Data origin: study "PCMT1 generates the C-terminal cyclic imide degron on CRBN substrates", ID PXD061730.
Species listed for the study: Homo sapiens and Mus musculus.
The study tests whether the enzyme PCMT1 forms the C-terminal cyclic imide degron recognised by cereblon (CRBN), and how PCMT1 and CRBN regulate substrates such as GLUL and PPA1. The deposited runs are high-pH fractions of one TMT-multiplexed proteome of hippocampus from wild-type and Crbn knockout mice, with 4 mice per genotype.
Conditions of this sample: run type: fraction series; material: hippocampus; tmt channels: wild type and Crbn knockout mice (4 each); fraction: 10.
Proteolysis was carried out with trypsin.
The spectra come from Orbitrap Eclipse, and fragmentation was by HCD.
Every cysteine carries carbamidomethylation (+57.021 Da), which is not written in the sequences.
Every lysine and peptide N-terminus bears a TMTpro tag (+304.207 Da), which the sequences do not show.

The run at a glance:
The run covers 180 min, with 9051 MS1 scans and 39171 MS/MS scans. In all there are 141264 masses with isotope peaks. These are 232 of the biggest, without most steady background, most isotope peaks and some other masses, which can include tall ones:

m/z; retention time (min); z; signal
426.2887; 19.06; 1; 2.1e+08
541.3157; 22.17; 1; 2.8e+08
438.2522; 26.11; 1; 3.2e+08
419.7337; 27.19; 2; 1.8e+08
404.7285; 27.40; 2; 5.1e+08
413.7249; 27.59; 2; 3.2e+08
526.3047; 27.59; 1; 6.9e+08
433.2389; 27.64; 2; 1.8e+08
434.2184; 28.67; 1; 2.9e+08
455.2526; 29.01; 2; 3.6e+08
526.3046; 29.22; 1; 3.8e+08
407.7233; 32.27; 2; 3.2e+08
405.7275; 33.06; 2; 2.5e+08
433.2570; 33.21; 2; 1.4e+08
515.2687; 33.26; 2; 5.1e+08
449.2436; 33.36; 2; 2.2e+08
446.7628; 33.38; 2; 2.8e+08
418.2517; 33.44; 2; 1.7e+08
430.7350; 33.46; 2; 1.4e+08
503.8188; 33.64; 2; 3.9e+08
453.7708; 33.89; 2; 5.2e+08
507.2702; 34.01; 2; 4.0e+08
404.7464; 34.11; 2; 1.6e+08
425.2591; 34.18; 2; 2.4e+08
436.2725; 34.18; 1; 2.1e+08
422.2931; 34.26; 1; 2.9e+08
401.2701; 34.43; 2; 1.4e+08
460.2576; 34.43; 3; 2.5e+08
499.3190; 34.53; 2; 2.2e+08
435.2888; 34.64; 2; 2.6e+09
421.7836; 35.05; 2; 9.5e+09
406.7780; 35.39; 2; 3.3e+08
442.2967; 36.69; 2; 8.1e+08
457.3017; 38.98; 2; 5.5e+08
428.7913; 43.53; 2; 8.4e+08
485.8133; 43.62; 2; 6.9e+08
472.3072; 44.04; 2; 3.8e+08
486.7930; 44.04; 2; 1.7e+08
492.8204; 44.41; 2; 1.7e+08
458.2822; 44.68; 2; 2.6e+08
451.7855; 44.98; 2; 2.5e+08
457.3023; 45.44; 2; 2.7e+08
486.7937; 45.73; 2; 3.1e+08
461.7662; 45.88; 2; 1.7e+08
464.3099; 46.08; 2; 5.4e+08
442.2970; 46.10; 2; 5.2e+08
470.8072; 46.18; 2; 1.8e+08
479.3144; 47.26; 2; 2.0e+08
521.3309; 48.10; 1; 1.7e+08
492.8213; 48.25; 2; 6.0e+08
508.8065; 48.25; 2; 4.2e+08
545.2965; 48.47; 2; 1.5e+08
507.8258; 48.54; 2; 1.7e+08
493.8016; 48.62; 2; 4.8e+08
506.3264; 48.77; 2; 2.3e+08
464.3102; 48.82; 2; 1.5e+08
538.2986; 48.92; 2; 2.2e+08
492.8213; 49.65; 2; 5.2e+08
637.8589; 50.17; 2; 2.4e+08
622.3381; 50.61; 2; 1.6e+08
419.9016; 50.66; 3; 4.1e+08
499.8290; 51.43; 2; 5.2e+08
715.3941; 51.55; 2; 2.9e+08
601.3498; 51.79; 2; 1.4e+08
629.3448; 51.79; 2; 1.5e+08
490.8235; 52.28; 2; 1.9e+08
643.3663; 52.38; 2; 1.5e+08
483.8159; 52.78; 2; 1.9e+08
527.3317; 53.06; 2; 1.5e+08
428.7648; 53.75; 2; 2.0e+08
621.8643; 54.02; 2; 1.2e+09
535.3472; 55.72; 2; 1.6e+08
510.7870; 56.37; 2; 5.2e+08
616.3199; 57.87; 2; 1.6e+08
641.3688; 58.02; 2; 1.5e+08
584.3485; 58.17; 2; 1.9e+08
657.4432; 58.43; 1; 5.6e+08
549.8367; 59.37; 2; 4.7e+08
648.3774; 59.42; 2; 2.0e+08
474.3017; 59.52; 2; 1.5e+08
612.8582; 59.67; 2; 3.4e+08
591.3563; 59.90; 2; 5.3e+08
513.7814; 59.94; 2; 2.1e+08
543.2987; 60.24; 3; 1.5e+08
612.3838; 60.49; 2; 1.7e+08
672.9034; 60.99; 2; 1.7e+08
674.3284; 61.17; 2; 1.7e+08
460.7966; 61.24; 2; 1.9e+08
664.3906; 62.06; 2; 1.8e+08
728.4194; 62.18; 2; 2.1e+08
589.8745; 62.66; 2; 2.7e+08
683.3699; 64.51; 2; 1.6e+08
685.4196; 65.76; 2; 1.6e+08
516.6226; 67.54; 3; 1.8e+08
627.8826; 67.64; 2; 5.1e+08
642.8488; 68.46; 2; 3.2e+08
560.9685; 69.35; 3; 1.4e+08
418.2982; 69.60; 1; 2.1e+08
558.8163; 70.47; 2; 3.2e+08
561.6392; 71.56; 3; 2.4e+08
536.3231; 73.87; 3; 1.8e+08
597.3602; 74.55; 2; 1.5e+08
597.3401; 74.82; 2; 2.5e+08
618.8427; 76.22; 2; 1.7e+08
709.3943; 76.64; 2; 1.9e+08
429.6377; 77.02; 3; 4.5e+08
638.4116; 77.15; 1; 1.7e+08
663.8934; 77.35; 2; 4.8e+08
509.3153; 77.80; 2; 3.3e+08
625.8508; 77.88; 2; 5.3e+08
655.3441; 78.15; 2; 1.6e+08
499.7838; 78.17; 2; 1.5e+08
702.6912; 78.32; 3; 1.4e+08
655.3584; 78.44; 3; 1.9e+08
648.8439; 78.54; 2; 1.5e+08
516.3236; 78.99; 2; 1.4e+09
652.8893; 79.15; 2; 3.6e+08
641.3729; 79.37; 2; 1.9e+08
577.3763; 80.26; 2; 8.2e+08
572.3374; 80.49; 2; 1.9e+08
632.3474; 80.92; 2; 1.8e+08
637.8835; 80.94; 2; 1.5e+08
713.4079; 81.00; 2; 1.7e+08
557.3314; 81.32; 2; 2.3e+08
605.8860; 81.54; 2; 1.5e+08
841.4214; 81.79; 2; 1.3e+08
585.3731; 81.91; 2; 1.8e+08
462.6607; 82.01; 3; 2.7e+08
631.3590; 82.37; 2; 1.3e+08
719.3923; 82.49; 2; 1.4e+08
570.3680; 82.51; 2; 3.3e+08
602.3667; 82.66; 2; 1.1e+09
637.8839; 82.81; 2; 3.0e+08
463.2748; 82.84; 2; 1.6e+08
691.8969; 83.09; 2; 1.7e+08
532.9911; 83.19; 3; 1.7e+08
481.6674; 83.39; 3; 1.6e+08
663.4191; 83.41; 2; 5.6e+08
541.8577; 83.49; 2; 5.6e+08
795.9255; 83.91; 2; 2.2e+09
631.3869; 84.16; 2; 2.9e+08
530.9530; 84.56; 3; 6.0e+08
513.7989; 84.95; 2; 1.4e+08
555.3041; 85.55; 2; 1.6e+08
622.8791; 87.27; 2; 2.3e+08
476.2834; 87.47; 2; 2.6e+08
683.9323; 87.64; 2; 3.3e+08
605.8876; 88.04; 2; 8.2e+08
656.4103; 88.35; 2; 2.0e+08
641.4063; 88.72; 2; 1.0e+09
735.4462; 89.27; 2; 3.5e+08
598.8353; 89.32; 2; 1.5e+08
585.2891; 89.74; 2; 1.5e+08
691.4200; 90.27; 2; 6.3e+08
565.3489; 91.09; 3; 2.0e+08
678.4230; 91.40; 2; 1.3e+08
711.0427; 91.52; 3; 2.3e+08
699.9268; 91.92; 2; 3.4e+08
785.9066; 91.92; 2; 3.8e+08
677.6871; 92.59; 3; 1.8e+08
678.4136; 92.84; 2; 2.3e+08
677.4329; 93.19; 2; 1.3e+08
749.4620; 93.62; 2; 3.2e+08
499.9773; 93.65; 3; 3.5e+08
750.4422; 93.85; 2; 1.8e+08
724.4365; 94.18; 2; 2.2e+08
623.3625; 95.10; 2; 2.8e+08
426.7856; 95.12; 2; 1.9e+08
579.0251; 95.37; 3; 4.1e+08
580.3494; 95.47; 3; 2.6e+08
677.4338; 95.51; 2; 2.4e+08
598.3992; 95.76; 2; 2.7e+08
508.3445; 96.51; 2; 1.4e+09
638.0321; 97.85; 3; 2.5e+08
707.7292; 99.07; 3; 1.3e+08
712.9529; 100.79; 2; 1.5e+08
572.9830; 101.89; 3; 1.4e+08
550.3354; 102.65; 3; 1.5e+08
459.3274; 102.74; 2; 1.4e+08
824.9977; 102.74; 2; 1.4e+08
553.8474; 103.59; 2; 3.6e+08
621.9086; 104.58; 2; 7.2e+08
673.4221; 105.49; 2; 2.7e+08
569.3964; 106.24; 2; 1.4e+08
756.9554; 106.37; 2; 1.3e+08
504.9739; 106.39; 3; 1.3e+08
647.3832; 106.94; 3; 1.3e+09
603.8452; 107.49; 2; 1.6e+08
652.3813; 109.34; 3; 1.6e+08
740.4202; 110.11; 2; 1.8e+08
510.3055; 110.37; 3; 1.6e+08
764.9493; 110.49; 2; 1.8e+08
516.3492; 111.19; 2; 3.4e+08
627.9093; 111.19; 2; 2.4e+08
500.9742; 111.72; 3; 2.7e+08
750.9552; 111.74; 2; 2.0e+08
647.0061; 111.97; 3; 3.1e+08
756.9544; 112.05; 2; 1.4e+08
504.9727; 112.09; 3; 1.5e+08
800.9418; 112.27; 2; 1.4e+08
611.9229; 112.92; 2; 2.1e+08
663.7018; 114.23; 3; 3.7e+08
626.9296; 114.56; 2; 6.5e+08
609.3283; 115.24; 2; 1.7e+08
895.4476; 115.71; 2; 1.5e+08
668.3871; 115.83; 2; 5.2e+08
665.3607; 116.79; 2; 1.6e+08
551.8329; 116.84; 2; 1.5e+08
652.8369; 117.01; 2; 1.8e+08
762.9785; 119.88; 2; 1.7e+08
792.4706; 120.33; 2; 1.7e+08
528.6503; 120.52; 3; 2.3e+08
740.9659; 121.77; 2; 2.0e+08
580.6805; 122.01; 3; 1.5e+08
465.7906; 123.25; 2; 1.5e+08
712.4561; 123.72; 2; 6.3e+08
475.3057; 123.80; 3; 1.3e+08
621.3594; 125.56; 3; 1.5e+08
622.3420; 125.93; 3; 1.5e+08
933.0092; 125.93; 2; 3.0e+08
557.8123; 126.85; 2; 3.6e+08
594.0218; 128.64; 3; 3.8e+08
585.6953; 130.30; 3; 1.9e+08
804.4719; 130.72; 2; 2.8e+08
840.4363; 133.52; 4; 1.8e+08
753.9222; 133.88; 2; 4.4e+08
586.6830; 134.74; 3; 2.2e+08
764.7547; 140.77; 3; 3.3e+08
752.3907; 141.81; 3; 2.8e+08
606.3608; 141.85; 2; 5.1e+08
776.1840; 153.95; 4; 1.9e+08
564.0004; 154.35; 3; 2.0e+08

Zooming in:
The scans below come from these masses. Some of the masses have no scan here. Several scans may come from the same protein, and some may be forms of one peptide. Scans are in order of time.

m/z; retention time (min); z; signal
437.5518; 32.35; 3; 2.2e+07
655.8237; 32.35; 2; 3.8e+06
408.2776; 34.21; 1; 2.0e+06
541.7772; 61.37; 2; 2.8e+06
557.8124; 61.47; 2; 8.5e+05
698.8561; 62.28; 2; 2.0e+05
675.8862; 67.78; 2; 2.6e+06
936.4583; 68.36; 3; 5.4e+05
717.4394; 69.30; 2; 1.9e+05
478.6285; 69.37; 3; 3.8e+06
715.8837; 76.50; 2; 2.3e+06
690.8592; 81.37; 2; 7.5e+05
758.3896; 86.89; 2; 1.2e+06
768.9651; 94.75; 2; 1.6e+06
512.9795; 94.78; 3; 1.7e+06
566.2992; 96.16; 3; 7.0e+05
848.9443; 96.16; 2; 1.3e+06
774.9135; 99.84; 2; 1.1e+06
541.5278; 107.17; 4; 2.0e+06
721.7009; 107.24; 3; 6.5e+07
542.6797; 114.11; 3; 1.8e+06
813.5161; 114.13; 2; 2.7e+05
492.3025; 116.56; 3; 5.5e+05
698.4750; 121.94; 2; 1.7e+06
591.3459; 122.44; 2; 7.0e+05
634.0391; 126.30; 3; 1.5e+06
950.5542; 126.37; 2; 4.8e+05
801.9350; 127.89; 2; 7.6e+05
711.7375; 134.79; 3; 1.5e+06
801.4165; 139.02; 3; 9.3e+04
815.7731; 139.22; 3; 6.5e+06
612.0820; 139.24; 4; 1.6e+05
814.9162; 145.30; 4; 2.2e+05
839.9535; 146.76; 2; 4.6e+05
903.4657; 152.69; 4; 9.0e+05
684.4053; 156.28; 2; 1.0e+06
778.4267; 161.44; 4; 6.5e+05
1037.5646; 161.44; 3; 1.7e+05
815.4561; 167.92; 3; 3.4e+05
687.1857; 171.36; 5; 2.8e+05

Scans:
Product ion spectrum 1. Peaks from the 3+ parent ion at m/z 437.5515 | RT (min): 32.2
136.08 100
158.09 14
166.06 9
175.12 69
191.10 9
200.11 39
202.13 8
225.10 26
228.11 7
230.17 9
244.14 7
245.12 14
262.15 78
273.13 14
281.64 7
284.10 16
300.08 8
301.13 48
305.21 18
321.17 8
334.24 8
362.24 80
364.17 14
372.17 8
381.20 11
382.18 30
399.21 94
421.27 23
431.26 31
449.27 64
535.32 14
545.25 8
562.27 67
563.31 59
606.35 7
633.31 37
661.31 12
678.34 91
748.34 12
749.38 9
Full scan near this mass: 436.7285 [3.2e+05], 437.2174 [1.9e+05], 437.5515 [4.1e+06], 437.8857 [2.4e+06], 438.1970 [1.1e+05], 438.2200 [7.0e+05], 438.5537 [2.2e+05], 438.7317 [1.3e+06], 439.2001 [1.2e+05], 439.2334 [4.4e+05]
First choice: GSNDAYHSR (high, 99%)
Protein: Cystatin-C (Cst3, P21460)
Peak annotations: Y immonium (136.08) | y1-NH3 (158.09) | y1 (175.12) | y3-H2O^2 (191.10) | y3^2 (200.11) | int(HS) (225.10) | y2-H2O (244.14) | y2-NH3 (245.12) | y2 (262.15) | int(YH-CO) (273.13) | y4^2 (281.64) | int(YH) (301.13) | whole tag (305.21) | a1 (334.24) | b1 (362.24) | int(AYH) (372.17) | y3-H2O (381.20) | y3-NH3 (382.18) | y3 (399.21) | a2 (421.27) | b2-H2O (431.26) | b2 (449.27) | a3 (535.32) | y4-NH3 (545.25) | y4 (562.27) | b3 (563.31) | y5 (633.31) | b4-NH3 (661.31) | b4 (678.34) | y6 (748.34) | b5 (749.38)

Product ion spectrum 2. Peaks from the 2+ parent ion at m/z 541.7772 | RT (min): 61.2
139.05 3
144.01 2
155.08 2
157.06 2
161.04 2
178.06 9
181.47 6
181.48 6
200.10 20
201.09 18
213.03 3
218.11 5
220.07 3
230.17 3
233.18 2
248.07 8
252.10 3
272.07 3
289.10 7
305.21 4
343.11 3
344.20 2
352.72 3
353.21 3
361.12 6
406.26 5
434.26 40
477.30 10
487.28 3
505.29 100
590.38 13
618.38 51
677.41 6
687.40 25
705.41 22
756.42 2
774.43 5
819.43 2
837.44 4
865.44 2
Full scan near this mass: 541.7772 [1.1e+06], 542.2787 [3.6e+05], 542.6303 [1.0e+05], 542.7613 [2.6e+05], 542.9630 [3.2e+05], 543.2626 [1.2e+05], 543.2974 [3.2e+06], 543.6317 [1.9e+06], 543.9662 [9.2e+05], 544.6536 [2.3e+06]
First choice: EALSCQA (fairly high, 95%)
Protein: Inactive hydroxysteroid dehydrogenase-like protein 1 (Hsdl1, Q8BTX9)
Peak annotations: y2-H2O (200.10) | y2-NH3 (201.09) | y2 (218.11) | int(SC-CO) (220.07) | int(SC) (248.07) | int(CQ) (289.10) | whole tag (305.21) | y3-NH3 (361.12) | a1 (406.26) | b1 (434.26) | a2 (477.30) | b2-H2O (487.28) | b2 (505.29) | a3 (590.38) | b3 (618.38) | a4 (677.41) | b4-H2O (687.40) | b4 (705.41) | a5 (837.44) | b5 (865.44)

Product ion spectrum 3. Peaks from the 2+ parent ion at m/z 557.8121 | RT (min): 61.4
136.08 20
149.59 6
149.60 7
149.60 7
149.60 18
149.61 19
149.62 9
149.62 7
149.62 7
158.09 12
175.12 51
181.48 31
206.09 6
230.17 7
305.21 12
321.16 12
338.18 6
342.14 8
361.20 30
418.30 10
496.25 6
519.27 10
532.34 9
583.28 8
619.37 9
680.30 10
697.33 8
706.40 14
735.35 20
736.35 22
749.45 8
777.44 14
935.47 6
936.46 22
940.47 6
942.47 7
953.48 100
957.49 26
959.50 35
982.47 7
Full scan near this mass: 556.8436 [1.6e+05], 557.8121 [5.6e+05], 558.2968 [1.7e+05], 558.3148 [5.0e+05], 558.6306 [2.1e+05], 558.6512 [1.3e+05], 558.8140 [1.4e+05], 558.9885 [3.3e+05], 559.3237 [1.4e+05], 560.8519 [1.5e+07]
First choice: INSSAYR (high, 99%)
Protein: Ferroptosis suppressor protein 1 (Aifm2, Q8BUE4)
Peak annotations: Y immonium (136.08) | y1-NH3 (158.09) | y1 (175.12) | whole tag (305.21) | y2-NH3 (321.16) | y2 (338.18) | b1 (418.30) | y4 (496.25) | b2 (532.34) | y5 (583.28) | b3 (619.37) | y6-NH3 (680.30) | y6 (697.33) | b4 (706.40) | a5 (749.45) | b5 (777.44)

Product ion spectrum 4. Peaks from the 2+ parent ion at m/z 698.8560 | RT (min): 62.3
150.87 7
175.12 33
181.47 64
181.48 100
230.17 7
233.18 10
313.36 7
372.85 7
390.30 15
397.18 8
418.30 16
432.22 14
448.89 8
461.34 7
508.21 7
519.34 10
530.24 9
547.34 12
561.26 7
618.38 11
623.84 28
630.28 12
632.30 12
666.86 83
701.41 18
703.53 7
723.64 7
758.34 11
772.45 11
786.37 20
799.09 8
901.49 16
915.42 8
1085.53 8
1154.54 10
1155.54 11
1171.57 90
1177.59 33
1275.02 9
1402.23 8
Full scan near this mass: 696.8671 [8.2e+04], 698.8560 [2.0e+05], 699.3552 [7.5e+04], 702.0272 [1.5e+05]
First choice: IEAM(ox)AEQER (high, 99%)
Protein: Nuclear pore complex protein Nup133 (Nup133, Q8R0G9)
Peak annotations: y1 (175.12) | a1 (390.30) | b1 (418.30) | y3 (432.22) | a2 (519.34) | b2 (547.34) | y4 (561.26) | b3 (618.38) | y5 (632.30) | prec-CH4SO^2 (666.86) | b4-CH4SO (701.41) | b5-CH4SO (772.45) | y7-CH4SO (786.37) | b6-CH4SO (901.49) | y8-CH4SO (915.42)

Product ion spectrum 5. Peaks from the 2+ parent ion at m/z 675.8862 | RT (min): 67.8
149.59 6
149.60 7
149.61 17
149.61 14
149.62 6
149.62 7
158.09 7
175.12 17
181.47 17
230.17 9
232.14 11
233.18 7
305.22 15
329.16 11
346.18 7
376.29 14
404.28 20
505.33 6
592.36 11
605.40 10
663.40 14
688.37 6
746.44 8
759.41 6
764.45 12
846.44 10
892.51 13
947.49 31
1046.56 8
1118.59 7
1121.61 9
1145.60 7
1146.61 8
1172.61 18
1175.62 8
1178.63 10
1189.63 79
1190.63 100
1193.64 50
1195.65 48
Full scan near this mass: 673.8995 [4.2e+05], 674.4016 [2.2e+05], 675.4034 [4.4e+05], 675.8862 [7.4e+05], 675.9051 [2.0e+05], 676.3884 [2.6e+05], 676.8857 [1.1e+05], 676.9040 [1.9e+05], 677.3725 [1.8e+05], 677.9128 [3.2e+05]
First choice: VTSATQLNGR (high, 99%)
Protein: Protein LSM14 homolog B (Lsm14b, Q8CGC4)
Peak annotations: y1-NH3 (158.09) | y1 (175.12) | y2 (232.14) | whole tag (305.22) | y3-NH3 (329.16) | y3 (346.18) | a1 (376.29) | b1 (404.28) | b2 (505.33) | b3 (592.36) | b4 (663.40) | y6 (688.37) | b5-H2O (746.44) | y7 (759.41) | b5 (764.45) | y8 (846.44) | b6 (892.51) | y9 (947.49)

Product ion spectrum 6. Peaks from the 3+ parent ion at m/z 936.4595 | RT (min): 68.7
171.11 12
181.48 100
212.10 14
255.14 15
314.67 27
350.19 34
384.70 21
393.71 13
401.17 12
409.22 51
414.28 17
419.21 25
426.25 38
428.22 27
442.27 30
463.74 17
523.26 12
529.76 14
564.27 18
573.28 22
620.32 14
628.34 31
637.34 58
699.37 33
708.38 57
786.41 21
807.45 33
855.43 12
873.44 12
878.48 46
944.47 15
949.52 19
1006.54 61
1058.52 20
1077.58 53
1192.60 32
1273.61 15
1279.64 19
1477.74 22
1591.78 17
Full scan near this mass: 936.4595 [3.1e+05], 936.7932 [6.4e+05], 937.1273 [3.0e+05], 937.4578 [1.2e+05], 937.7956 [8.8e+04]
First choice: HGEASSANSAGGPTSDAGAAVAPNPGPR (high, 99%)
Protein: Transmembrane and coiled-coil domains protein 2 (Tmcc2, Q80W04)
Peak annotations: int(AV) (171.11) | int(PN) (212.10) | y2-NH3 (255.14) | b3^2 (314.67) | b4^2 (350.19) | b5-H2O^2 (384.70) | b5^2 (393.71) | int(PTSD) (401.17) | y4-NH3 (409.22) | a1 (414.28) | y4 (426.25) | b6-H2O^2 (428.22) | b1 (442.27) | b7-H2O^2 (463.74) | y5-NH3 (523.26) | b8^2 (529.76) | b9-H2O^2 (564.27) | b9^2 (573.28) | y6-NH3 (620.32) | b3 (628.34) | y6 (637.34) | b4 (699.37) | y7 (708.38) | b5 (786.41) | y8 (807.45) | b6-H2O (855.43) | b6 (873.44) | y9 (878.48) | b7 (944.47) | y10 (949.52) | y11 (1006.54) | b8 (1058.52) | y12 (1077.58) | y13 (1192.60) | b11 (1273.61) | y14 (1279.64) | y16 (1477.74) | y18 (1591.78)

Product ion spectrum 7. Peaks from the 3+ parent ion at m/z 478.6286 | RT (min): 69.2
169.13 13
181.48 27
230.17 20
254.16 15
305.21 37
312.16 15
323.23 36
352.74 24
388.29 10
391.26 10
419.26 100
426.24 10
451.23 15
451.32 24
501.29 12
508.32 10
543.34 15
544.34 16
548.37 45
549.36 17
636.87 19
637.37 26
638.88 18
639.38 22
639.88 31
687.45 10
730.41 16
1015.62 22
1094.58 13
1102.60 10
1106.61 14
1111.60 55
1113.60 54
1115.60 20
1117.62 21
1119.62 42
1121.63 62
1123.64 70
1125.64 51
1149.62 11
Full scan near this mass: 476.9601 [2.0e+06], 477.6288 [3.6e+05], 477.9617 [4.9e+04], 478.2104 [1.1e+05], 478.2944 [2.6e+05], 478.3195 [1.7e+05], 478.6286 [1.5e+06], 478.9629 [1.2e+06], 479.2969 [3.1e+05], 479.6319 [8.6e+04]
First choice: NPVDRPK (high, 99%)
Protein: Ensconsin (Map7, O88735)
Peak annotations: whole tag (305.21) | int(PVD) (312.16) | y3^2 (352.74) | a1 (391.26) | b1 (419.26) | y1 (451.32) | y6^2 (508.32) | y2 (548.37) | y3-NH3 (687.45) | b4 (730.41) | y6 (1015.62)

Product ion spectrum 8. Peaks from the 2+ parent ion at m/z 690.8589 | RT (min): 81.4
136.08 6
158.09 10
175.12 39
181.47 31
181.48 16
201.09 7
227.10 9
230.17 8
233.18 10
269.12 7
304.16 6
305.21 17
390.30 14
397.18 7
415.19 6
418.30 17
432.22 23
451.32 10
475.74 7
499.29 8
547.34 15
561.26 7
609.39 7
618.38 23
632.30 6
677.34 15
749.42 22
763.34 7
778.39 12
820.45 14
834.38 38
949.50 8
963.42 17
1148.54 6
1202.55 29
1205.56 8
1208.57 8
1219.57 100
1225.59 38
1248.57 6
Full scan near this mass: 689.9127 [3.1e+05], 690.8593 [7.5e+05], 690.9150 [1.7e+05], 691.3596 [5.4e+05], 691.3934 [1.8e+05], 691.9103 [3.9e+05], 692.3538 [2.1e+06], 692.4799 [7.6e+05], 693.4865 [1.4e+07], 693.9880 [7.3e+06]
Relative to scan 4, the neutral mass is about 15.99 Da lighter. Recurring here: that scan's b1, b2, b3, y1, y3, y4 and y5.
First choice: IEAMAEQER (high, 99%)
Protein: Nuclear pore complex protein Nup133 (Nup133, Q8R0G9)
Peak annotations: y1-NH3 (158.09) | y1 (175.12) | int(EA) (201.09) | y2 (304.16) | whole tag (305.21) | a1 (390.30) | y3-NH3 (415.19) | b1 (418.30) | y3 (432.22) | b2 (547.34) | y4 (561.26) | b3 (618.38) | y5 (632.30) | b4 (749.42) | y6 (763.34) | b5 (820.45) | y7 (834.38) | b6 (949.50) | y8 (963.42)

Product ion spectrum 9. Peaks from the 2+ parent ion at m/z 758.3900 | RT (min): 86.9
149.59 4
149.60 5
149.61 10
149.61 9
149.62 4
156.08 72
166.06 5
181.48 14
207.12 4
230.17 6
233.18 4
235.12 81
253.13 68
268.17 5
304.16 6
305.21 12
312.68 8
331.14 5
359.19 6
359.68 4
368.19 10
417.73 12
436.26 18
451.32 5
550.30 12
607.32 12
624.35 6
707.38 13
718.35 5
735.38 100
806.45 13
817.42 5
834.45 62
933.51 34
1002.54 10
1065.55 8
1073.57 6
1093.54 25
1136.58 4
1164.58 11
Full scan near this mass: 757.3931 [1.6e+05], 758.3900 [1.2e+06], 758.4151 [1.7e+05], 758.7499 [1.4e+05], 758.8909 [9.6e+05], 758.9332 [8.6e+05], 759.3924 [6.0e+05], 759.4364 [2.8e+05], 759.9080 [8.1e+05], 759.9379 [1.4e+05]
First choice: MNGQVVCAVPH (high, 99%)
Protein: Cold shock domain-containing protein E1 (Csde1, Q91W50)
Peak annotations: y1 (156.08) | y2-H2O (235.12) | y2 (253.13) | int(AVP) (268.17) | whole tag (305.21) | int(VCA) (331.14) | b1 (436.26) | b2 (550.30) | b3 (607.32) | a4 (707.38) | b4-NH3 (718.35) | b4 (735.38) | a5 (806.45) | b5-NH3 (817.42) | b5 (834.45) | b6 (933.51) | a7 (1065.55) | b7 (1093.54) | a8 (1136.58) | b8 (1164.58)

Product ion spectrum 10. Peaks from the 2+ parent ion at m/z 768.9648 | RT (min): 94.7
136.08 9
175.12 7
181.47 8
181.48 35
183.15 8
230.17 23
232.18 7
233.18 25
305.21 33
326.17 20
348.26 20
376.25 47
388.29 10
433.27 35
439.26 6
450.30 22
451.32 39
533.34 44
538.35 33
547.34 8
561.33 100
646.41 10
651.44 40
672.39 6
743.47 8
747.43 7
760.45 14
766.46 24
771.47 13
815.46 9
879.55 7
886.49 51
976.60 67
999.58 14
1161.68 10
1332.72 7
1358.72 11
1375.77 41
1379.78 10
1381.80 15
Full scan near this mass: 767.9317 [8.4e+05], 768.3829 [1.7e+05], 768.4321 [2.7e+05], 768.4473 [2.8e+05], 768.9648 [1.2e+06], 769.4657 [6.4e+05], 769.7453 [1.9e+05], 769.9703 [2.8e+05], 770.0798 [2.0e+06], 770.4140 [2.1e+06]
First choice: AGQPIDLSK (high, 99%)
Protein: Coiled-coil and C2 domain-containing protein 1B (Cc2d1b, Q8BRN9)
Peak annotations: whole tag (305.21) | int(PID) (326.17) | a1 (348.26) | b1 (376.25) | b2 (433.27) | int(PIDL) (439.26) | y1 (451.32) | a3 (533.34) | y2 (538.35) | b3 (561.33) | y3 (651.44) | a5 (743.47) | prec-NH3^2 (760.45) | y4 (766.46) | b5 (771.47) | y5 (879.55) | b6 (886.49) | y6 (976.60) | b7 (999.58) | y8 (1161.68)

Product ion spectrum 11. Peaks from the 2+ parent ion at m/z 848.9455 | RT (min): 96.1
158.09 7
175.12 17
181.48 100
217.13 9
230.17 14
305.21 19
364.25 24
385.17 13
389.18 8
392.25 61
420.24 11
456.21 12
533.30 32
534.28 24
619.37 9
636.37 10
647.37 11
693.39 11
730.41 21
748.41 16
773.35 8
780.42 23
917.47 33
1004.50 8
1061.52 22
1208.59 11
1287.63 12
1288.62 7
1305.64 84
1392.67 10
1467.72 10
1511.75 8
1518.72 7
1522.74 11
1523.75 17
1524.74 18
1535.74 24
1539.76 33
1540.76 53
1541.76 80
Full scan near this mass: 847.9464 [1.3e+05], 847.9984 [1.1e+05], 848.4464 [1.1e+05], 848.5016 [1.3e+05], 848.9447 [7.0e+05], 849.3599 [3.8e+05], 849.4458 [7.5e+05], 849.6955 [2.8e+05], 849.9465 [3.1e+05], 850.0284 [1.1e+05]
First choice: SPFGSPSAEALSSR (high, 99%)
Protein: GRB2-associated and regulator of MAPK protein (Garem1, Q3UFT3)
Peak annotations: y1-NH3 (158.09) | y1 (175.12) | whole tag (305.21) | a1 (364.25) | int(PSAE) (385.17) | int(PFGS) (389.18) | b1 (392.25) | int(PSAEA) (456.21) | y5 (533.30) | b3 (636.37) | b4 (693.39) | b5 (780.42) | y9 (917.47) | y10 (1004.50) | y11 (1061.52) | y12 (1208.59) | y13-H2O (1287.63) | y13-NH3 (1288.62) | y13 (1305.64)

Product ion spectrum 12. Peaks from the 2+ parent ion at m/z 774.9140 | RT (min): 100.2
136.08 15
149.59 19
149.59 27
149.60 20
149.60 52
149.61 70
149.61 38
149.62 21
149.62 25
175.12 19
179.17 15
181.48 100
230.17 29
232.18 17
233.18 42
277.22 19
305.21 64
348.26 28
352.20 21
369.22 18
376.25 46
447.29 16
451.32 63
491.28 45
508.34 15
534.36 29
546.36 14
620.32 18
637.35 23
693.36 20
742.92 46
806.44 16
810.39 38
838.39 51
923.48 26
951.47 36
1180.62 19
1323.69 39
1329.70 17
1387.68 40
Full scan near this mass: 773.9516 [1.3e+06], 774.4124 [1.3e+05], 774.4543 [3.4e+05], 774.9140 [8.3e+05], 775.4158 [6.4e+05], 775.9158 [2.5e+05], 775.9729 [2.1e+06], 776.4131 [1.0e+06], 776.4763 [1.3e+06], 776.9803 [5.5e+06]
First choice: CVEILCTPPR (fairly high, 90%)
Protein: Complement factor H (Cfh, P06909)
Peak annotations: y1 (175.12) | whole tag (305.21) | y3-NH3 (352.20) | y3 (369.22) | b3 (693.36) | b4 (806.44)

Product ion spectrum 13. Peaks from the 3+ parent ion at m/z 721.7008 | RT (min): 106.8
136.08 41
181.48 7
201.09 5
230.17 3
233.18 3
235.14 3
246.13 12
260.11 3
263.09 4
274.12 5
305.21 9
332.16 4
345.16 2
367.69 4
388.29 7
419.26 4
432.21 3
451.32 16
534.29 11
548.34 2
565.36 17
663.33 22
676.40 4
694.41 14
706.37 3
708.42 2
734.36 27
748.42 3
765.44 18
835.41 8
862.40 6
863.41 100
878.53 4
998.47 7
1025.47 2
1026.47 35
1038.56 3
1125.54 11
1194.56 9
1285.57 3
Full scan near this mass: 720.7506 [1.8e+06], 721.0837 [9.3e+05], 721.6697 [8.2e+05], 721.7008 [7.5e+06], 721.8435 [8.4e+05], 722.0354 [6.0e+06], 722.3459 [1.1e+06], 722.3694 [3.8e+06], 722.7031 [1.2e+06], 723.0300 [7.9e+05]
First choice: NDEAEYVCIAENK (high, 99%)
Protein: Neural cell adhesion molecule 1 (Ncam1, P13595)
Peak annotations: Y immonium (136.08) | int(EA) (201.09) | int(CI-CO) (246.13) | int(VC) (260.11) | int(CI) (274.12) | whole tag (305.21) | int(CIA) (345.16) | b1 (419.26) | y1 (451.32) | b2 (534.29) | y2-NH3 (548.34) | y2 (565.36) | b3 (663.33) | y3-H2O (676.40) | y3 (694.41) | y9-H2O^2 (706.37) | b4 (734.36) | y4-NH3 (748.42) | y4 (765.44) | a5 (835.41) | b5 (863.41) | y5 (878.53) | a6 (998.47) | b6 (1026.47) | y6 (1038.56) | b7 (1125.54) | b8 (1285.57)

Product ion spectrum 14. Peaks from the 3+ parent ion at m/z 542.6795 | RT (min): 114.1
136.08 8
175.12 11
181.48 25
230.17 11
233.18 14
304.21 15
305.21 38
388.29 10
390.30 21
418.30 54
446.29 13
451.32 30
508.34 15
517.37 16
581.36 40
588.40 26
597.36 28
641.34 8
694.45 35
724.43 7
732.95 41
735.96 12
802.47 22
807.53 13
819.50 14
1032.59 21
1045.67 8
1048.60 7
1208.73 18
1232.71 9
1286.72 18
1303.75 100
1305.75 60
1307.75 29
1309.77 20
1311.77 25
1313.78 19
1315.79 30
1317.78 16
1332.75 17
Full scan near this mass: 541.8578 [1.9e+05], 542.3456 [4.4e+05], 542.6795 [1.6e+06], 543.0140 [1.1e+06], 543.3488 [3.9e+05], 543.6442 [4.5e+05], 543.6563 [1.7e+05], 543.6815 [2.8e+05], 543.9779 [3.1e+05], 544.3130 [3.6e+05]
First choice: IYLLPDRK (high, 99%)
Protein: Synaptotagmin-3 (Syt3, O35681) (or a close relative)
Peak annotations: Y immonium (136.08) | y2^2 (304.21) | whole tag (305.21) | a1 (390.30) | b1 (418.30) | y1 (451.32) | b2 (581.36) | b3 (694.45) | y4-NH3 (802.47) | b4 (807.53) | y4 (819.50) | y6 (1045.67) | y7 (1208.73)

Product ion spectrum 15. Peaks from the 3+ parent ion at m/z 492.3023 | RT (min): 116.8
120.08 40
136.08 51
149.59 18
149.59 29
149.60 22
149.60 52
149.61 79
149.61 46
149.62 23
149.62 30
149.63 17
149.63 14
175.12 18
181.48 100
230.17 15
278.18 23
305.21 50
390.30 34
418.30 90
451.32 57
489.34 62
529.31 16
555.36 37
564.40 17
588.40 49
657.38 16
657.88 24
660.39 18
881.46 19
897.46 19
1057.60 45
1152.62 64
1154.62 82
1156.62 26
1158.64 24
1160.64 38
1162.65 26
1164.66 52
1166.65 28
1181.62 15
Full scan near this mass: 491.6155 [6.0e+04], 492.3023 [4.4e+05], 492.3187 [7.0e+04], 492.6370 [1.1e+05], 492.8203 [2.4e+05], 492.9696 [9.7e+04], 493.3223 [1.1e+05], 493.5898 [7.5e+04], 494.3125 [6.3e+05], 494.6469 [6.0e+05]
First choice: LAVYCLK (fairly high, 95%)
Protein: DNA polymerase delta catalytic subunit (Pold1, P52431)
Peak annotations: Y immonium (136.08) | whole tag (305.21) | a1 (390.30) | b1 (418.30) | y1 (451.32) | b2 (489.34) | y6^2 (529.31) | y2 (564.40) | b3 (588.40) | y6 (1057.60)

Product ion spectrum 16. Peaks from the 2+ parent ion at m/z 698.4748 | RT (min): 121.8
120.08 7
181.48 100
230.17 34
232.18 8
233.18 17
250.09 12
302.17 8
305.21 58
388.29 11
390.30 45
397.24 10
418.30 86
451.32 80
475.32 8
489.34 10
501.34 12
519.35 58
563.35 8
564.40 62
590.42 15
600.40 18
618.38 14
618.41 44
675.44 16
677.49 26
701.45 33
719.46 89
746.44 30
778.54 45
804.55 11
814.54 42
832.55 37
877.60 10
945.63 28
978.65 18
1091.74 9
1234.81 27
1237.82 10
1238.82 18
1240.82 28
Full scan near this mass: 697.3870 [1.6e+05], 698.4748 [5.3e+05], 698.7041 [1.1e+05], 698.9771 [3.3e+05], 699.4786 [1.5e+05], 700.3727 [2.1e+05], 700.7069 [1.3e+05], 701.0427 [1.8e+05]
First choice: LTVTIIK (fairly high, 90%); LTVTLIK (very low, 5%)
Protein: Synaptotagmin-3 (Syt3, O35681) (or a close relative)
Peak annotations, taking the likeliest candidate: int(TVT) (302.17) | whole tag (305.21) | a1 (390.30) | b1 (418.30) | y1 (451.32) | b2-H2O (501.34) | b2 (519.35) | y2 (564.40) | a3 (590.42) | b3-H2O (600.40) | b3 (618.41) | y3 (677.49) | b4-H2O (701.45) | b4 (719.46) | y4 (778.54) | a5 (804.55) | b5-H2O (814.54) | b5 (832.55) | y5 (877.60) | b6 (945.63) | y6 (978.65)

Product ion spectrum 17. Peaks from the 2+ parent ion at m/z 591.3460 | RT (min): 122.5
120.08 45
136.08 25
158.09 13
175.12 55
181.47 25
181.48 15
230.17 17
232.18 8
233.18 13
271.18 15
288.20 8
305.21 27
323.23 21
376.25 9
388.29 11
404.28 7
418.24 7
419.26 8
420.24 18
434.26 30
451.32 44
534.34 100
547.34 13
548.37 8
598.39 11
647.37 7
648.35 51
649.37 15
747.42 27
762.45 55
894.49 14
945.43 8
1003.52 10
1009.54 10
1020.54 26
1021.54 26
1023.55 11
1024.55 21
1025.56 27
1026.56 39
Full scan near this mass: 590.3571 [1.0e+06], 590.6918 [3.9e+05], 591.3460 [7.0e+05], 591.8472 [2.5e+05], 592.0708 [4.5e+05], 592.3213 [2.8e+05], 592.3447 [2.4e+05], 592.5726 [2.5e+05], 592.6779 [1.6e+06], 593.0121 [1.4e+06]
First choice: DLDVFLR (high, 99%)
Protein: Membrane-associated guanylate kinase, WW and PDZ domain-containing protein 3 (Magi3, Q9EQJ9)
Peak annotations: F immonium (120.08) | y1-NH3 (158.09) | y1 (175.12) | y2-NH3 (271.18) | y2 (288.20) | whole tag (305.21) | y3-NH3 (418.24) | b1 (420.24) | y4 (534.34) | b3 (648.35) | y5 (649.37) | b4 (747.42) | y6 (762.45) | b5 (894.49)

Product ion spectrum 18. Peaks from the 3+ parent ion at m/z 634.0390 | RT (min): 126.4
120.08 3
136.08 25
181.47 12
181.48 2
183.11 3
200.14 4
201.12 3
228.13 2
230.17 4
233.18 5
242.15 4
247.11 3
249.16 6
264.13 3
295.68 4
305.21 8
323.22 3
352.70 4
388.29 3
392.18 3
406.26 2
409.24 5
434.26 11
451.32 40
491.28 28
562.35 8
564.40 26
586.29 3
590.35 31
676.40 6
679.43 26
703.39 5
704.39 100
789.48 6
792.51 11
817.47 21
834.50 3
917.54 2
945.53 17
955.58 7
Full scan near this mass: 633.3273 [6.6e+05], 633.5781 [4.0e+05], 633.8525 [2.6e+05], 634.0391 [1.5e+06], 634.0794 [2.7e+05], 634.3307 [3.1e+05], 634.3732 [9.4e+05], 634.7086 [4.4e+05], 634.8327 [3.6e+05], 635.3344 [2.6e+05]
First choice: EGVNIQYLDLK (high, 99%)
Protein: Nuclear pore complex protein Nup133 (Nup133, Q8R0G9)
Peak annotations: Y immonium (136.08) | int(NI-CO) (200.14) | int(NI) (228.13) | int(IQ) (242.15) | whole tag (305.21) | int(YLD) (392.18) | a1 (406.26) | b1 (434.26) | y1 (451.32) | b2 (491.28) | a3 (562.35) | y2 (564.40) | b3 (590.35) | a4 (676.40) | y3 (679.43) | b4 (704.39) | a5 (789.48) | y4 (792.51) | b5 (817.47) | a6 (917.54) | b6 (945.53) | y5 (955.58)

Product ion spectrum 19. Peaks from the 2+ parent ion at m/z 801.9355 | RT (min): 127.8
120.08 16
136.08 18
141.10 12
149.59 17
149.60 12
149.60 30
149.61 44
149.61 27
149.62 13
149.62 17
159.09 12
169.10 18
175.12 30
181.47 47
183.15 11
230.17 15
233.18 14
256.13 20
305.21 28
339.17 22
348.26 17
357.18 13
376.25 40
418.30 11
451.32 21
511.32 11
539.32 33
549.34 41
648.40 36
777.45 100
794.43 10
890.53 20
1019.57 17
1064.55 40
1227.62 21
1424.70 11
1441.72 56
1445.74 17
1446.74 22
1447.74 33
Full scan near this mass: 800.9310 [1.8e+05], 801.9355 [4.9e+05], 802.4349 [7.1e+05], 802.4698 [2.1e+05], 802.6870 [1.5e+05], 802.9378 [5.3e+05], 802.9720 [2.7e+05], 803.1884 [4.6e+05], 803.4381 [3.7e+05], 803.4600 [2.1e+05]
First choice: AYPSATISWFR (low, 60%)
Protein: Neural cell adhesion molecule 1 (Ncam1, P13595), if the peptide is right
Peak annotations: F immonium (120.08) | Y immonium (136.08) | W immonium (159.09) | y1 (175.12) | int(PSA) (256.13) | whole tag (305.21) | a1 (348.26) | int(PSAT) (357.18) | b1 (376.25) | a2 (511.32) | b2 (539.32) | b5 (794.43) | y9 (1064.55) | y10 (1227.62)

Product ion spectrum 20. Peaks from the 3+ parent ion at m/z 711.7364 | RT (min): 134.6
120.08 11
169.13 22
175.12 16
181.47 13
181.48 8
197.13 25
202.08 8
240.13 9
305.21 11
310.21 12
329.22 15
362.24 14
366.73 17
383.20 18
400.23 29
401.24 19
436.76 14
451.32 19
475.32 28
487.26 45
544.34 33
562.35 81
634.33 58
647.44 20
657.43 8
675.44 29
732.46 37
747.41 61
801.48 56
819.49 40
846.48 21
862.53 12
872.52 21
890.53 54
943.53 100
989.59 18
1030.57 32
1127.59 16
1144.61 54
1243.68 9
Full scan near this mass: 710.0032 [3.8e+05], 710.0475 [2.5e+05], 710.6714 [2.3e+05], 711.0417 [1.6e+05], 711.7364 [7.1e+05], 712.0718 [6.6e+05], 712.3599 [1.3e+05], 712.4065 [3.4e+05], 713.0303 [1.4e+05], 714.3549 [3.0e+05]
First choice: GLSLGSAVNSPVLFSPAGR (high, 99%)
Protein: Nuclear pore complex protein Nup133 (Nup133, Q8R0G9)
Peak annotations: F immonium (120.08) | int(PV-CO) (169.13) | y1 (175.12) | int(PV) (197.13) | int(NS) (202.08) | whole tag (305.21) | int(PVL) (310.21) | b1 (362.24) | y4-NH3 (383.20) | y4 (400.23) | b2 (475.32) | y5 (487.26) | b3-H2O (544.34) | b3 (562.35) | y6 (634.33) | a4 (647.44) | b4-H2O (657.43) | b4 (675.44) | b5 (732.46) | y7 (747.41) | b6-H2O (801.48) | b6 (819.49) | y8 (846.48) | a7 (862.53) | b7-H2O (872.52) | b7 (890.53) | y9 (943.53) | b8 (989.59) | y10 (1030.57) | y11-NH3 (1127.59) | y11 (1144.61) | y12 (1243.68)

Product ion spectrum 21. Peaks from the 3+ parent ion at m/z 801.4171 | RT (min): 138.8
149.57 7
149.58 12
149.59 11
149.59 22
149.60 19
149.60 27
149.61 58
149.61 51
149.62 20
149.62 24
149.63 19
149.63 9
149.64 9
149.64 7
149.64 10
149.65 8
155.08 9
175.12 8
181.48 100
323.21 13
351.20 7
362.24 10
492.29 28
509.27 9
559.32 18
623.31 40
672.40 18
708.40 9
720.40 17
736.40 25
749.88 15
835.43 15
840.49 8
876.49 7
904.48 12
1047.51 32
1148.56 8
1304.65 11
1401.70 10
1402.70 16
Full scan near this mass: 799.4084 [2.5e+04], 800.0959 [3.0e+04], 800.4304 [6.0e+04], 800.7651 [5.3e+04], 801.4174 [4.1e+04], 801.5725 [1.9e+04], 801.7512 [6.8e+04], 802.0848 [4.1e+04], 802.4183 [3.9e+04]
First choice: GM(ox)NLPAPPGVTPDDLDAFVR (high, 99%)
Protein: Coiled-coil and C2 domain-containing protein 1B (Cc2d1b, Q8BRN9)
Peak annotations: y1 (175.12) | int(PPGV) (351.20) | b1 (362.24) | y4 (492.29) | b2 (509.27) | b3-CH4SO (559.32) | b3 (623.31) | b4-CH4SO (672.40) | a4 (708.40) | y6 (720.40) | b4 (736.40) | y14^2 (749.88) | y7 (835.43) | b6-CH4SO (840.49) | a6 (876.49) | b6 (904.48) | y9 (1047.51) | y10 (1148.56) | y12 (1304.65) | y13 (1401.70) | y13 isotope (1402.70)

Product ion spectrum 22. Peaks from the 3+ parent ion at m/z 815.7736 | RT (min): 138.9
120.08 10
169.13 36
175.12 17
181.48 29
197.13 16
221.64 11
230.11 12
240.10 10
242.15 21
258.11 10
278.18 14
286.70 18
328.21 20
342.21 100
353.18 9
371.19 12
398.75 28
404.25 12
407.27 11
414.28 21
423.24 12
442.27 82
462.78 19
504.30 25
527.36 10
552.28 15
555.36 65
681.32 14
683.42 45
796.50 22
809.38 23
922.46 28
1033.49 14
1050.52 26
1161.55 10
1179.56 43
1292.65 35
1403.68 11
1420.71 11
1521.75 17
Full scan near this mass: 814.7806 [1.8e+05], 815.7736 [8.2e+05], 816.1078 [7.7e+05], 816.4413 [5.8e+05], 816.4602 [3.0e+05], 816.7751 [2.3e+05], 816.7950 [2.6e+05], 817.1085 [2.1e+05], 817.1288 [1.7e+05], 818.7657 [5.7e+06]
First choice: HLQLQTQLEQLQEETFR (high, 99%)
Protein: Hook homolog 3 (Drosophila) (Hook3, Q5BKS5)
Peak annotations: F immonium (120.08) | y1 (175.12) | b1^2 (221.64) | int(QT) (230.11) | int(EQ-H2O) (240.10) | int(LQ) (242.15) | int(EQ) (258.11) | b2^2 (278.18) | b3^2 (342.21) | int(QLE-H2O) (353.18) | int(QLE) (371.19) | b4^2 (398.75) | a1 (414.28) | y3 (423.24) | b1 (442.27) | b5^2 (462.78) | b6-H2O^2 (504.30) | a2 (527.36) | y4 (552.28) | b2 (555.36) | y5 (681.32) | b3 (683.42) | b4 (796.50) | y6 (809.38) | y7 (922.46) | y8-NH3 (1033.49) | y8 (1050.52) | y9-H2O (1161.55) | y9 (1179.56) | y10 (1292.65) | y11-NH3 (1403.68) | y11 (1420.71) | y12 (1521.75)

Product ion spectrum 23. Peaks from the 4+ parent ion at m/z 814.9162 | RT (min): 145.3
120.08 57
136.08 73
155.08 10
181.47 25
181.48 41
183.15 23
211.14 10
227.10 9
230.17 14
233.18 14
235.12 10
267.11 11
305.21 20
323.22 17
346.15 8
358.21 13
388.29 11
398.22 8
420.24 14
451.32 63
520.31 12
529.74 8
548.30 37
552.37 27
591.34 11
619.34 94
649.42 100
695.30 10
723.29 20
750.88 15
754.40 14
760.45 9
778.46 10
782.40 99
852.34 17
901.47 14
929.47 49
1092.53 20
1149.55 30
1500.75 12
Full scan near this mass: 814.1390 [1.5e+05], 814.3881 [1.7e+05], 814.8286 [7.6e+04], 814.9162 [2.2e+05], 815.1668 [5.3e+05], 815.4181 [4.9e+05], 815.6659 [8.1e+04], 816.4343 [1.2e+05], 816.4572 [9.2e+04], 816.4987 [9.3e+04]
First choice: DGAAYFYGPIFIHPEETEHEPTK (high, 99%)
Protein: Protein polybromo-1 (Pbrm1, Q8BSQ9)
Peak annotations: F immonium (120.08) | Y immonium (136.08) | int(GP) (155.08) | int(PI-CO) (183.15) | int(PI) (211.14) | int(PE) (227.10) | int(HP) (235.12) | int(EH) (267.11) | whole tag (305.21) | int(PIF) (358.21) | int(FIH) (398.22) | b1 (420.24) | y1 (451.32) | a3 (520.31) | b3 (548.30) | y2 (552.37) | a4 (591.34) | b4 (619.34) | y3 (649.42) | int(PEETEH) (723.29) | y10^2 (750.88) | a5 (754.40) | y4-H2O (760.45) | y4 (778.46) | b5 (782.40) | a6 (901.47) | b6 (929.47) | b7 (1092.53) | b8 (1149.55) | y10 (1500.75)

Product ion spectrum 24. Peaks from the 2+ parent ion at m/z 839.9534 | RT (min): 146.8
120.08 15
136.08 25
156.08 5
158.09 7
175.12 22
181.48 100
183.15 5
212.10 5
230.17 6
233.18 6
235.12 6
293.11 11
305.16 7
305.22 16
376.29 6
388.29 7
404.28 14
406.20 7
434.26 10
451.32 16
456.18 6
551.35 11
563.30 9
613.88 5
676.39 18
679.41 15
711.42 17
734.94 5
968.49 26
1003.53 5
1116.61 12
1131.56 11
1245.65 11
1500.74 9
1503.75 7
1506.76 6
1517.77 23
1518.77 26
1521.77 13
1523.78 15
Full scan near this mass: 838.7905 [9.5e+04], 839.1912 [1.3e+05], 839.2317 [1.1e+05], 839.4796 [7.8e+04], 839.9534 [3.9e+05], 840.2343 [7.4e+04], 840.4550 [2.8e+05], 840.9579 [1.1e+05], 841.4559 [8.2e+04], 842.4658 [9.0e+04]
First choice: EEIYEYIIFR (high, 99%)
Protein: Protein LSM14 homolog B (Lsm14b, Q8CGC4)
Peak annotations: F immonium (120.08) | Y immonium (136.08) | y1-NH3 (158.09) | y1 (175.12) | y2-NH3 (305.16) | whole tag (305.22) | int(EIY) (406.20) | b1 (434.26) | int(YEY) (456.18) | b2 (563.30) | b3 (676.39) | y5 (711.42) | b5 (968.49) | y7 (1003.53) | y8 (1116.61) | b6 (1131.56) | y9 (1245.65)

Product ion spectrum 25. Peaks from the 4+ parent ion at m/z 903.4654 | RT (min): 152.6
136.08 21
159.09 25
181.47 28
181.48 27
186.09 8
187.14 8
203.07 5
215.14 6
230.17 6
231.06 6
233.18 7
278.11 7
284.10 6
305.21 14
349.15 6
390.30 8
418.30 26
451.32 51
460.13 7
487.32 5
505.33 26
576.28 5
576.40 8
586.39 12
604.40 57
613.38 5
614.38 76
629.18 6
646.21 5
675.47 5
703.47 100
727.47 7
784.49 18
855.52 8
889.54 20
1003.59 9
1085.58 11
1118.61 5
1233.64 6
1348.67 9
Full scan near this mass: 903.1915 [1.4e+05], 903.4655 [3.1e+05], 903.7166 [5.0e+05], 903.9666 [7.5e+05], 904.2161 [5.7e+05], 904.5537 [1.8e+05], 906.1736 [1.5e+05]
First choice: ISVVWNDDDSSTLTIYNANIDDAGIYK (high, 99%)
Protein: Neural cell adhesion molecule 1 (Ncam1, P13595)
Peak annotations: Y immonium (136.08) | W immonium (159.09) | int(NA) (186.09) | int(TL-CO) (187.14) | int(DS) (203.07) | int(TL) (215.14) | int(DD) (231.06) | int(YN) (278.11) | whole tag (305.21) | int(YNA) (349.15) | a1 (390.30) | b1 (418.30) | y1 (451.32) | int(NDDD) (460.13) | b2-H2O (487.32) | b2 (505.33) | a3 (576.40) | b3-H2O (586.39) | b3 (604.40) | y2 (614.38) | a4 (675.47) | b4 (703.47) | y3 (727.47) | y4 (784.49) | y5 (855.52) | b5 (889.54) | b6 (1003.59) | y7 (1085.58) | b7 (1118.61) | b8 (1233.64) | b9 (1348.67)

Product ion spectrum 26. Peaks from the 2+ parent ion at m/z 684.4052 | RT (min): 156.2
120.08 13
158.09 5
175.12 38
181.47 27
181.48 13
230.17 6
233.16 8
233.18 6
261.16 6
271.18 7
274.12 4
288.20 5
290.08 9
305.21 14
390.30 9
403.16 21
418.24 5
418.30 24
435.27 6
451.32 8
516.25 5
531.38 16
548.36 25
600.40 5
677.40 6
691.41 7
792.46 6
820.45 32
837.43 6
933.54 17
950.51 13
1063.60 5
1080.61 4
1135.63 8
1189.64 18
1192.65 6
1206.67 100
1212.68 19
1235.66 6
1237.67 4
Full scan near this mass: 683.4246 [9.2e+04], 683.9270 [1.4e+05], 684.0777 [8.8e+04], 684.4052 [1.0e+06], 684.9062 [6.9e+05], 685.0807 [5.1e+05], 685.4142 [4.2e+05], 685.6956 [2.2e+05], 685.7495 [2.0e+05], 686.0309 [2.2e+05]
First choice: LLCELFIR (high, 99%)
Protein: Protein polybromo-1 (Pbrm1, Q8BSQ9)
Peak annotations: F immonium (120.08) | y1-NH3 (158.09) | y1 (175.12) | int(LF-CO) (233.16) | int(LF) (261.16) | y2-NH3 (271.18) | int(LC) (274.12) | y2 (288.20) | int(CE) (290.08) | whole tag (305.21) | a1 (390.30) | int(LCE) (403.16) | y3-NH3 (418.24) | b1 (418.30) | y3 (435.27) | int(LCEL) (516.25) | b2 (531.38) | y4 (548.36) | y5 (677.40) | b3 (691.41) | a4 (792.46) | b4 (820.45) | y6 (837.43) | b5 (933.54) | y7 (950.51) | b6 (1080.61)

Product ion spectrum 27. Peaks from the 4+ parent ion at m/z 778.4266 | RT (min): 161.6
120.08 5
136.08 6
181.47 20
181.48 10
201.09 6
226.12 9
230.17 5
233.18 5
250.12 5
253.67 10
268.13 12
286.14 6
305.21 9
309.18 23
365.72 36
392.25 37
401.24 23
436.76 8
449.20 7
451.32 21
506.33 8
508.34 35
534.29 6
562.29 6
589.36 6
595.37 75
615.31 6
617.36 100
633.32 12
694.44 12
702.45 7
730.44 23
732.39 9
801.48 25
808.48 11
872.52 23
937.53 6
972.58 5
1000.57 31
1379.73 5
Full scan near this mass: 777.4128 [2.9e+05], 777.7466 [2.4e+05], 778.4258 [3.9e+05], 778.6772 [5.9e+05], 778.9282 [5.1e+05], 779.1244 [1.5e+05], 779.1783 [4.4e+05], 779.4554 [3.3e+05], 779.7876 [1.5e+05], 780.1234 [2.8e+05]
First choice: SPQLAAQPSTYLAVAEELENVSGK (high, 99%)
Protein: Retinol dehydrogenase 13 (Rdh13, Q8CEE7)
Peak annotations: Y immonium (136.08) | int(AE) (201.09) | int(PQ) (226.12) | int(PST-H2O) (268.13) | int(PST) (286.14) | whole tag (305.21) | b1 (392.25) | int(PSTY) (449.20) | y1 (451.32) | y2 (508.34) | int(PSTYL) (562.29) | a3 (589.36) | y3 (595.37) | b3 (617.36) | int(PSTYLA) (633.32) | y4 (694.44) | a4 (702.45) | b4 (730.44) | b5 (801.48) | y5 (808.48) | b6 (872.52) | y6 (937.53) | a7 (972.58) | b7 (1000.57) | y10 (1379.73)

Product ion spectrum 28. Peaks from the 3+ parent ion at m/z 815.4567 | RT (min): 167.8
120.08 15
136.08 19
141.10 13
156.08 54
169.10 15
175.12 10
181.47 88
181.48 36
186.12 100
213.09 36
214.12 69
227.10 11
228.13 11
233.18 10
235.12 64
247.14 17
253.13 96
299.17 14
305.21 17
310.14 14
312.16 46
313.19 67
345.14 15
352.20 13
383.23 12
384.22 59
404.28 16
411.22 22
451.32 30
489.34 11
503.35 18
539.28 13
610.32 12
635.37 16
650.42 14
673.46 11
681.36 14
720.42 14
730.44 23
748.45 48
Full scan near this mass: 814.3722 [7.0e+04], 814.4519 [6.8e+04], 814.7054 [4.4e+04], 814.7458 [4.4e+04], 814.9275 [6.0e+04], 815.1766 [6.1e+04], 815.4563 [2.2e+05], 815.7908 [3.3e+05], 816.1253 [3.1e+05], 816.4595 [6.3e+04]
First choice: unassigned

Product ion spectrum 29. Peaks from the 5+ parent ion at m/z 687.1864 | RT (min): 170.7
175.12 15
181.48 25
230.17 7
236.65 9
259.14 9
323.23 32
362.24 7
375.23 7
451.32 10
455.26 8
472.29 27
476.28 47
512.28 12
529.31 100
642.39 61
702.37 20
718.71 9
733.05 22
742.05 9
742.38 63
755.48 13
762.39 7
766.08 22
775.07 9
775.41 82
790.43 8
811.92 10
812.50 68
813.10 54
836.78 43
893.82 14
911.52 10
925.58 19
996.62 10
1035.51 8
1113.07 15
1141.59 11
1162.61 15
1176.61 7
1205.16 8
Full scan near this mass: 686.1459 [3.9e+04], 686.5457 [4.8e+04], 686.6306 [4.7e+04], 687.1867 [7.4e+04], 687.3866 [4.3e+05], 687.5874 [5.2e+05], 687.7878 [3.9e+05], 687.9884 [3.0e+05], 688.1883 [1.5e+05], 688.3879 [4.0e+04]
First choice: no confident match

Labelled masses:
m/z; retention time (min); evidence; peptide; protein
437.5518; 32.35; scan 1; GSNDAYHSR; Cst3
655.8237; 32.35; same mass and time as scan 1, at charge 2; GSNDAYHSR; Cst3
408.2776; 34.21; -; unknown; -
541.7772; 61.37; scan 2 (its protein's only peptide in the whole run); EALSCQA; Hsdl1 (rests on one peptide)
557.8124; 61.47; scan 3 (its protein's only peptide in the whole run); INSSAYR; Aifm2 (rests on one peptide)
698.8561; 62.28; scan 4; IEAM(ox)AEQER; Nup133
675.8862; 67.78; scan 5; VTSATQLNGR; Lsm14b
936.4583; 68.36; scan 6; HGEASSANSAGGPTSDAGAAVAPNPGPR; Tmcc2
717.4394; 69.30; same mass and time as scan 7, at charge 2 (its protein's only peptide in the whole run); NPVDRPK; Map7 (rests on one peptide)
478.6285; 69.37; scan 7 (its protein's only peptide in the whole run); NPVDRPK; Map7 (rests on one peptide)
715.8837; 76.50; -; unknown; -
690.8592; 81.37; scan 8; IEAMAEQER; Nup133
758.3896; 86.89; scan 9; MNGQVVCAVPH; Csde1
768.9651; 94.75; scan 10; AGQPIDLSK; Cc2d1b
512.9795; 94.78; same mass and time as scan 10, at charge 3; AGQPIDLSK; Cc2d1b
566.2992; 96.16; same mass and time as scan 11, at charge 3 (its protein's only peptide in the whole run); SPFGSPSAEALSSR; Garem1 (rests on one peptide)
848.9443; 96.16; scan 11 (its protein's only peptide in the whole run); SPFGSPSAEALSSR; Garem1 (rests on one peptide)
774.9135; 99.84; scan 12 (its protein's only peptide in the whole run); CVEILCTPPR; Cfh (rests on one peptide)
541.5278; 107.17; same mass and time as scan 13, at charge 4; NDEAEYVCIAENK; Ncam1
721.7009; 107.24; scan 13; NDEAEYVCIAENK; Ncam1
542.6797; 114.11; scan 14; IYLLPDRK; Syt3 (or a close relative)
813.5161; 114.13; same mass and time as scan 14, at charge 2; IYLLPDRK; Syt3 (or a close relative)
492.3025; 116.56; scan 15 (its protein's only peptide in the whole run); LAVYCLK; Pold1 (rests on one peptide)
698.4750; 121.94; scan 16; LTVTIIK; Syt3 (or a close relative)
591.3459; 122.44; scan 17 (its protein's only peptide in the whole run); DLDVFLR; Magi3 (rests on one peptide)
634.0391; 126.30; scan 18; EGVNIQYLDLK; Nup133
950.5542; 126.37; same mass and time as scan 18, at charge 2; EGVNIQYLDLK; Nup133
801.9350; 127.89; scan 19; AYPSATISWFR (uncertain); Ncam1, if the peptide is right
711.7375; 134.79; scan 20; GLSLGSAVNSPVLFSPAGR; Nup133
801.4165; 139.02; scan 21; GM(ox)NLPAPPGVTPDDLDAFVR; Cc2d1b
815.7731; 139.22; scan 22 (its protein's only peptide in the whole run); HLQLQTQLEQLQEETFR; Hook3 (rests on one peptide)
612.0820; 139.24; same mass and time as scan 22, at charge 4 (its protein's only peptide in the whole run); HLQLQTQLEQLQEETFR; Hook3 (rests on one peptide)
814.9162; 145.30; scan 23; DGAAYFYGPIFIHPEETEHEPTK; Pbrm1
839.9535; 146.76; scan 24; EEIYEYIIFR; Lsm14b
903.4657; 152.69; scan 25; ISVVWNDDDSSTLTIYNANIDDAGIYK; Ncam1
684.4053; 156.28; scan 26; LLCELFIR; Pbrm1
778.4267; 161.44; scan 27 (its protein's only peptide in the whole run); SPQLAAQPSTYLAVAEELENVSGK; Rdh13 (rests on one peptide)
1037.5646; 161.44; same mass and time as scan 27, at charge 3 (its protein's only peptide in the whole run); SPQLAAQPSTYLAVAEELENVSGK; Rdh13 (rests on one peptide)
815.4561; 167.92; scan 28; unknown; -
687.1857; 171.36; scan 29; unknown; -

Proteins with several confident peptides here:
- Scans 4, 8, 18 and 20: 3 peptides of Nuclear pore complex protein Nup133 (Nup133, Q8R0G9). These scans cover residues 35-53, 335-345 and 991-999 of its 1155 residues.
- Scans 5 and 24: 2 peptides of Protein LSM14 homolog B (Lsm14b, Q8CGC4). These scans cover residues 61-70 and 179-188 of its 385 residues.
- Scans 10 and 21: 2 peptides of Coiled-coil and C2 domain-containing protein 1B (Cc2d1b, Q8BRN9). These scans cover residues 572-580 and 698-717 of its 848 residues.
- Scans 13 and 25: 2 peptides of Neural cell adhesion molecule 1 (Ncam1, P13595). These scans cover residues 69-95 and 281-293 of its 1115 residues. Scan 19 may belong here too.
- Scans 14 and 16: 2 peptides of Synaptotagmin-3 (Syt3, O35681). These scans cover residues 338-345 and 445-451 of its 587 residues. Each could also come from a close relative.
- Scans 23 and 26: 2 peptides of Protein polybromo-1 (Pbrm1, Q8BSQ9). These scans cover residues 67-74 and 1186-1208 of its 1634 residues.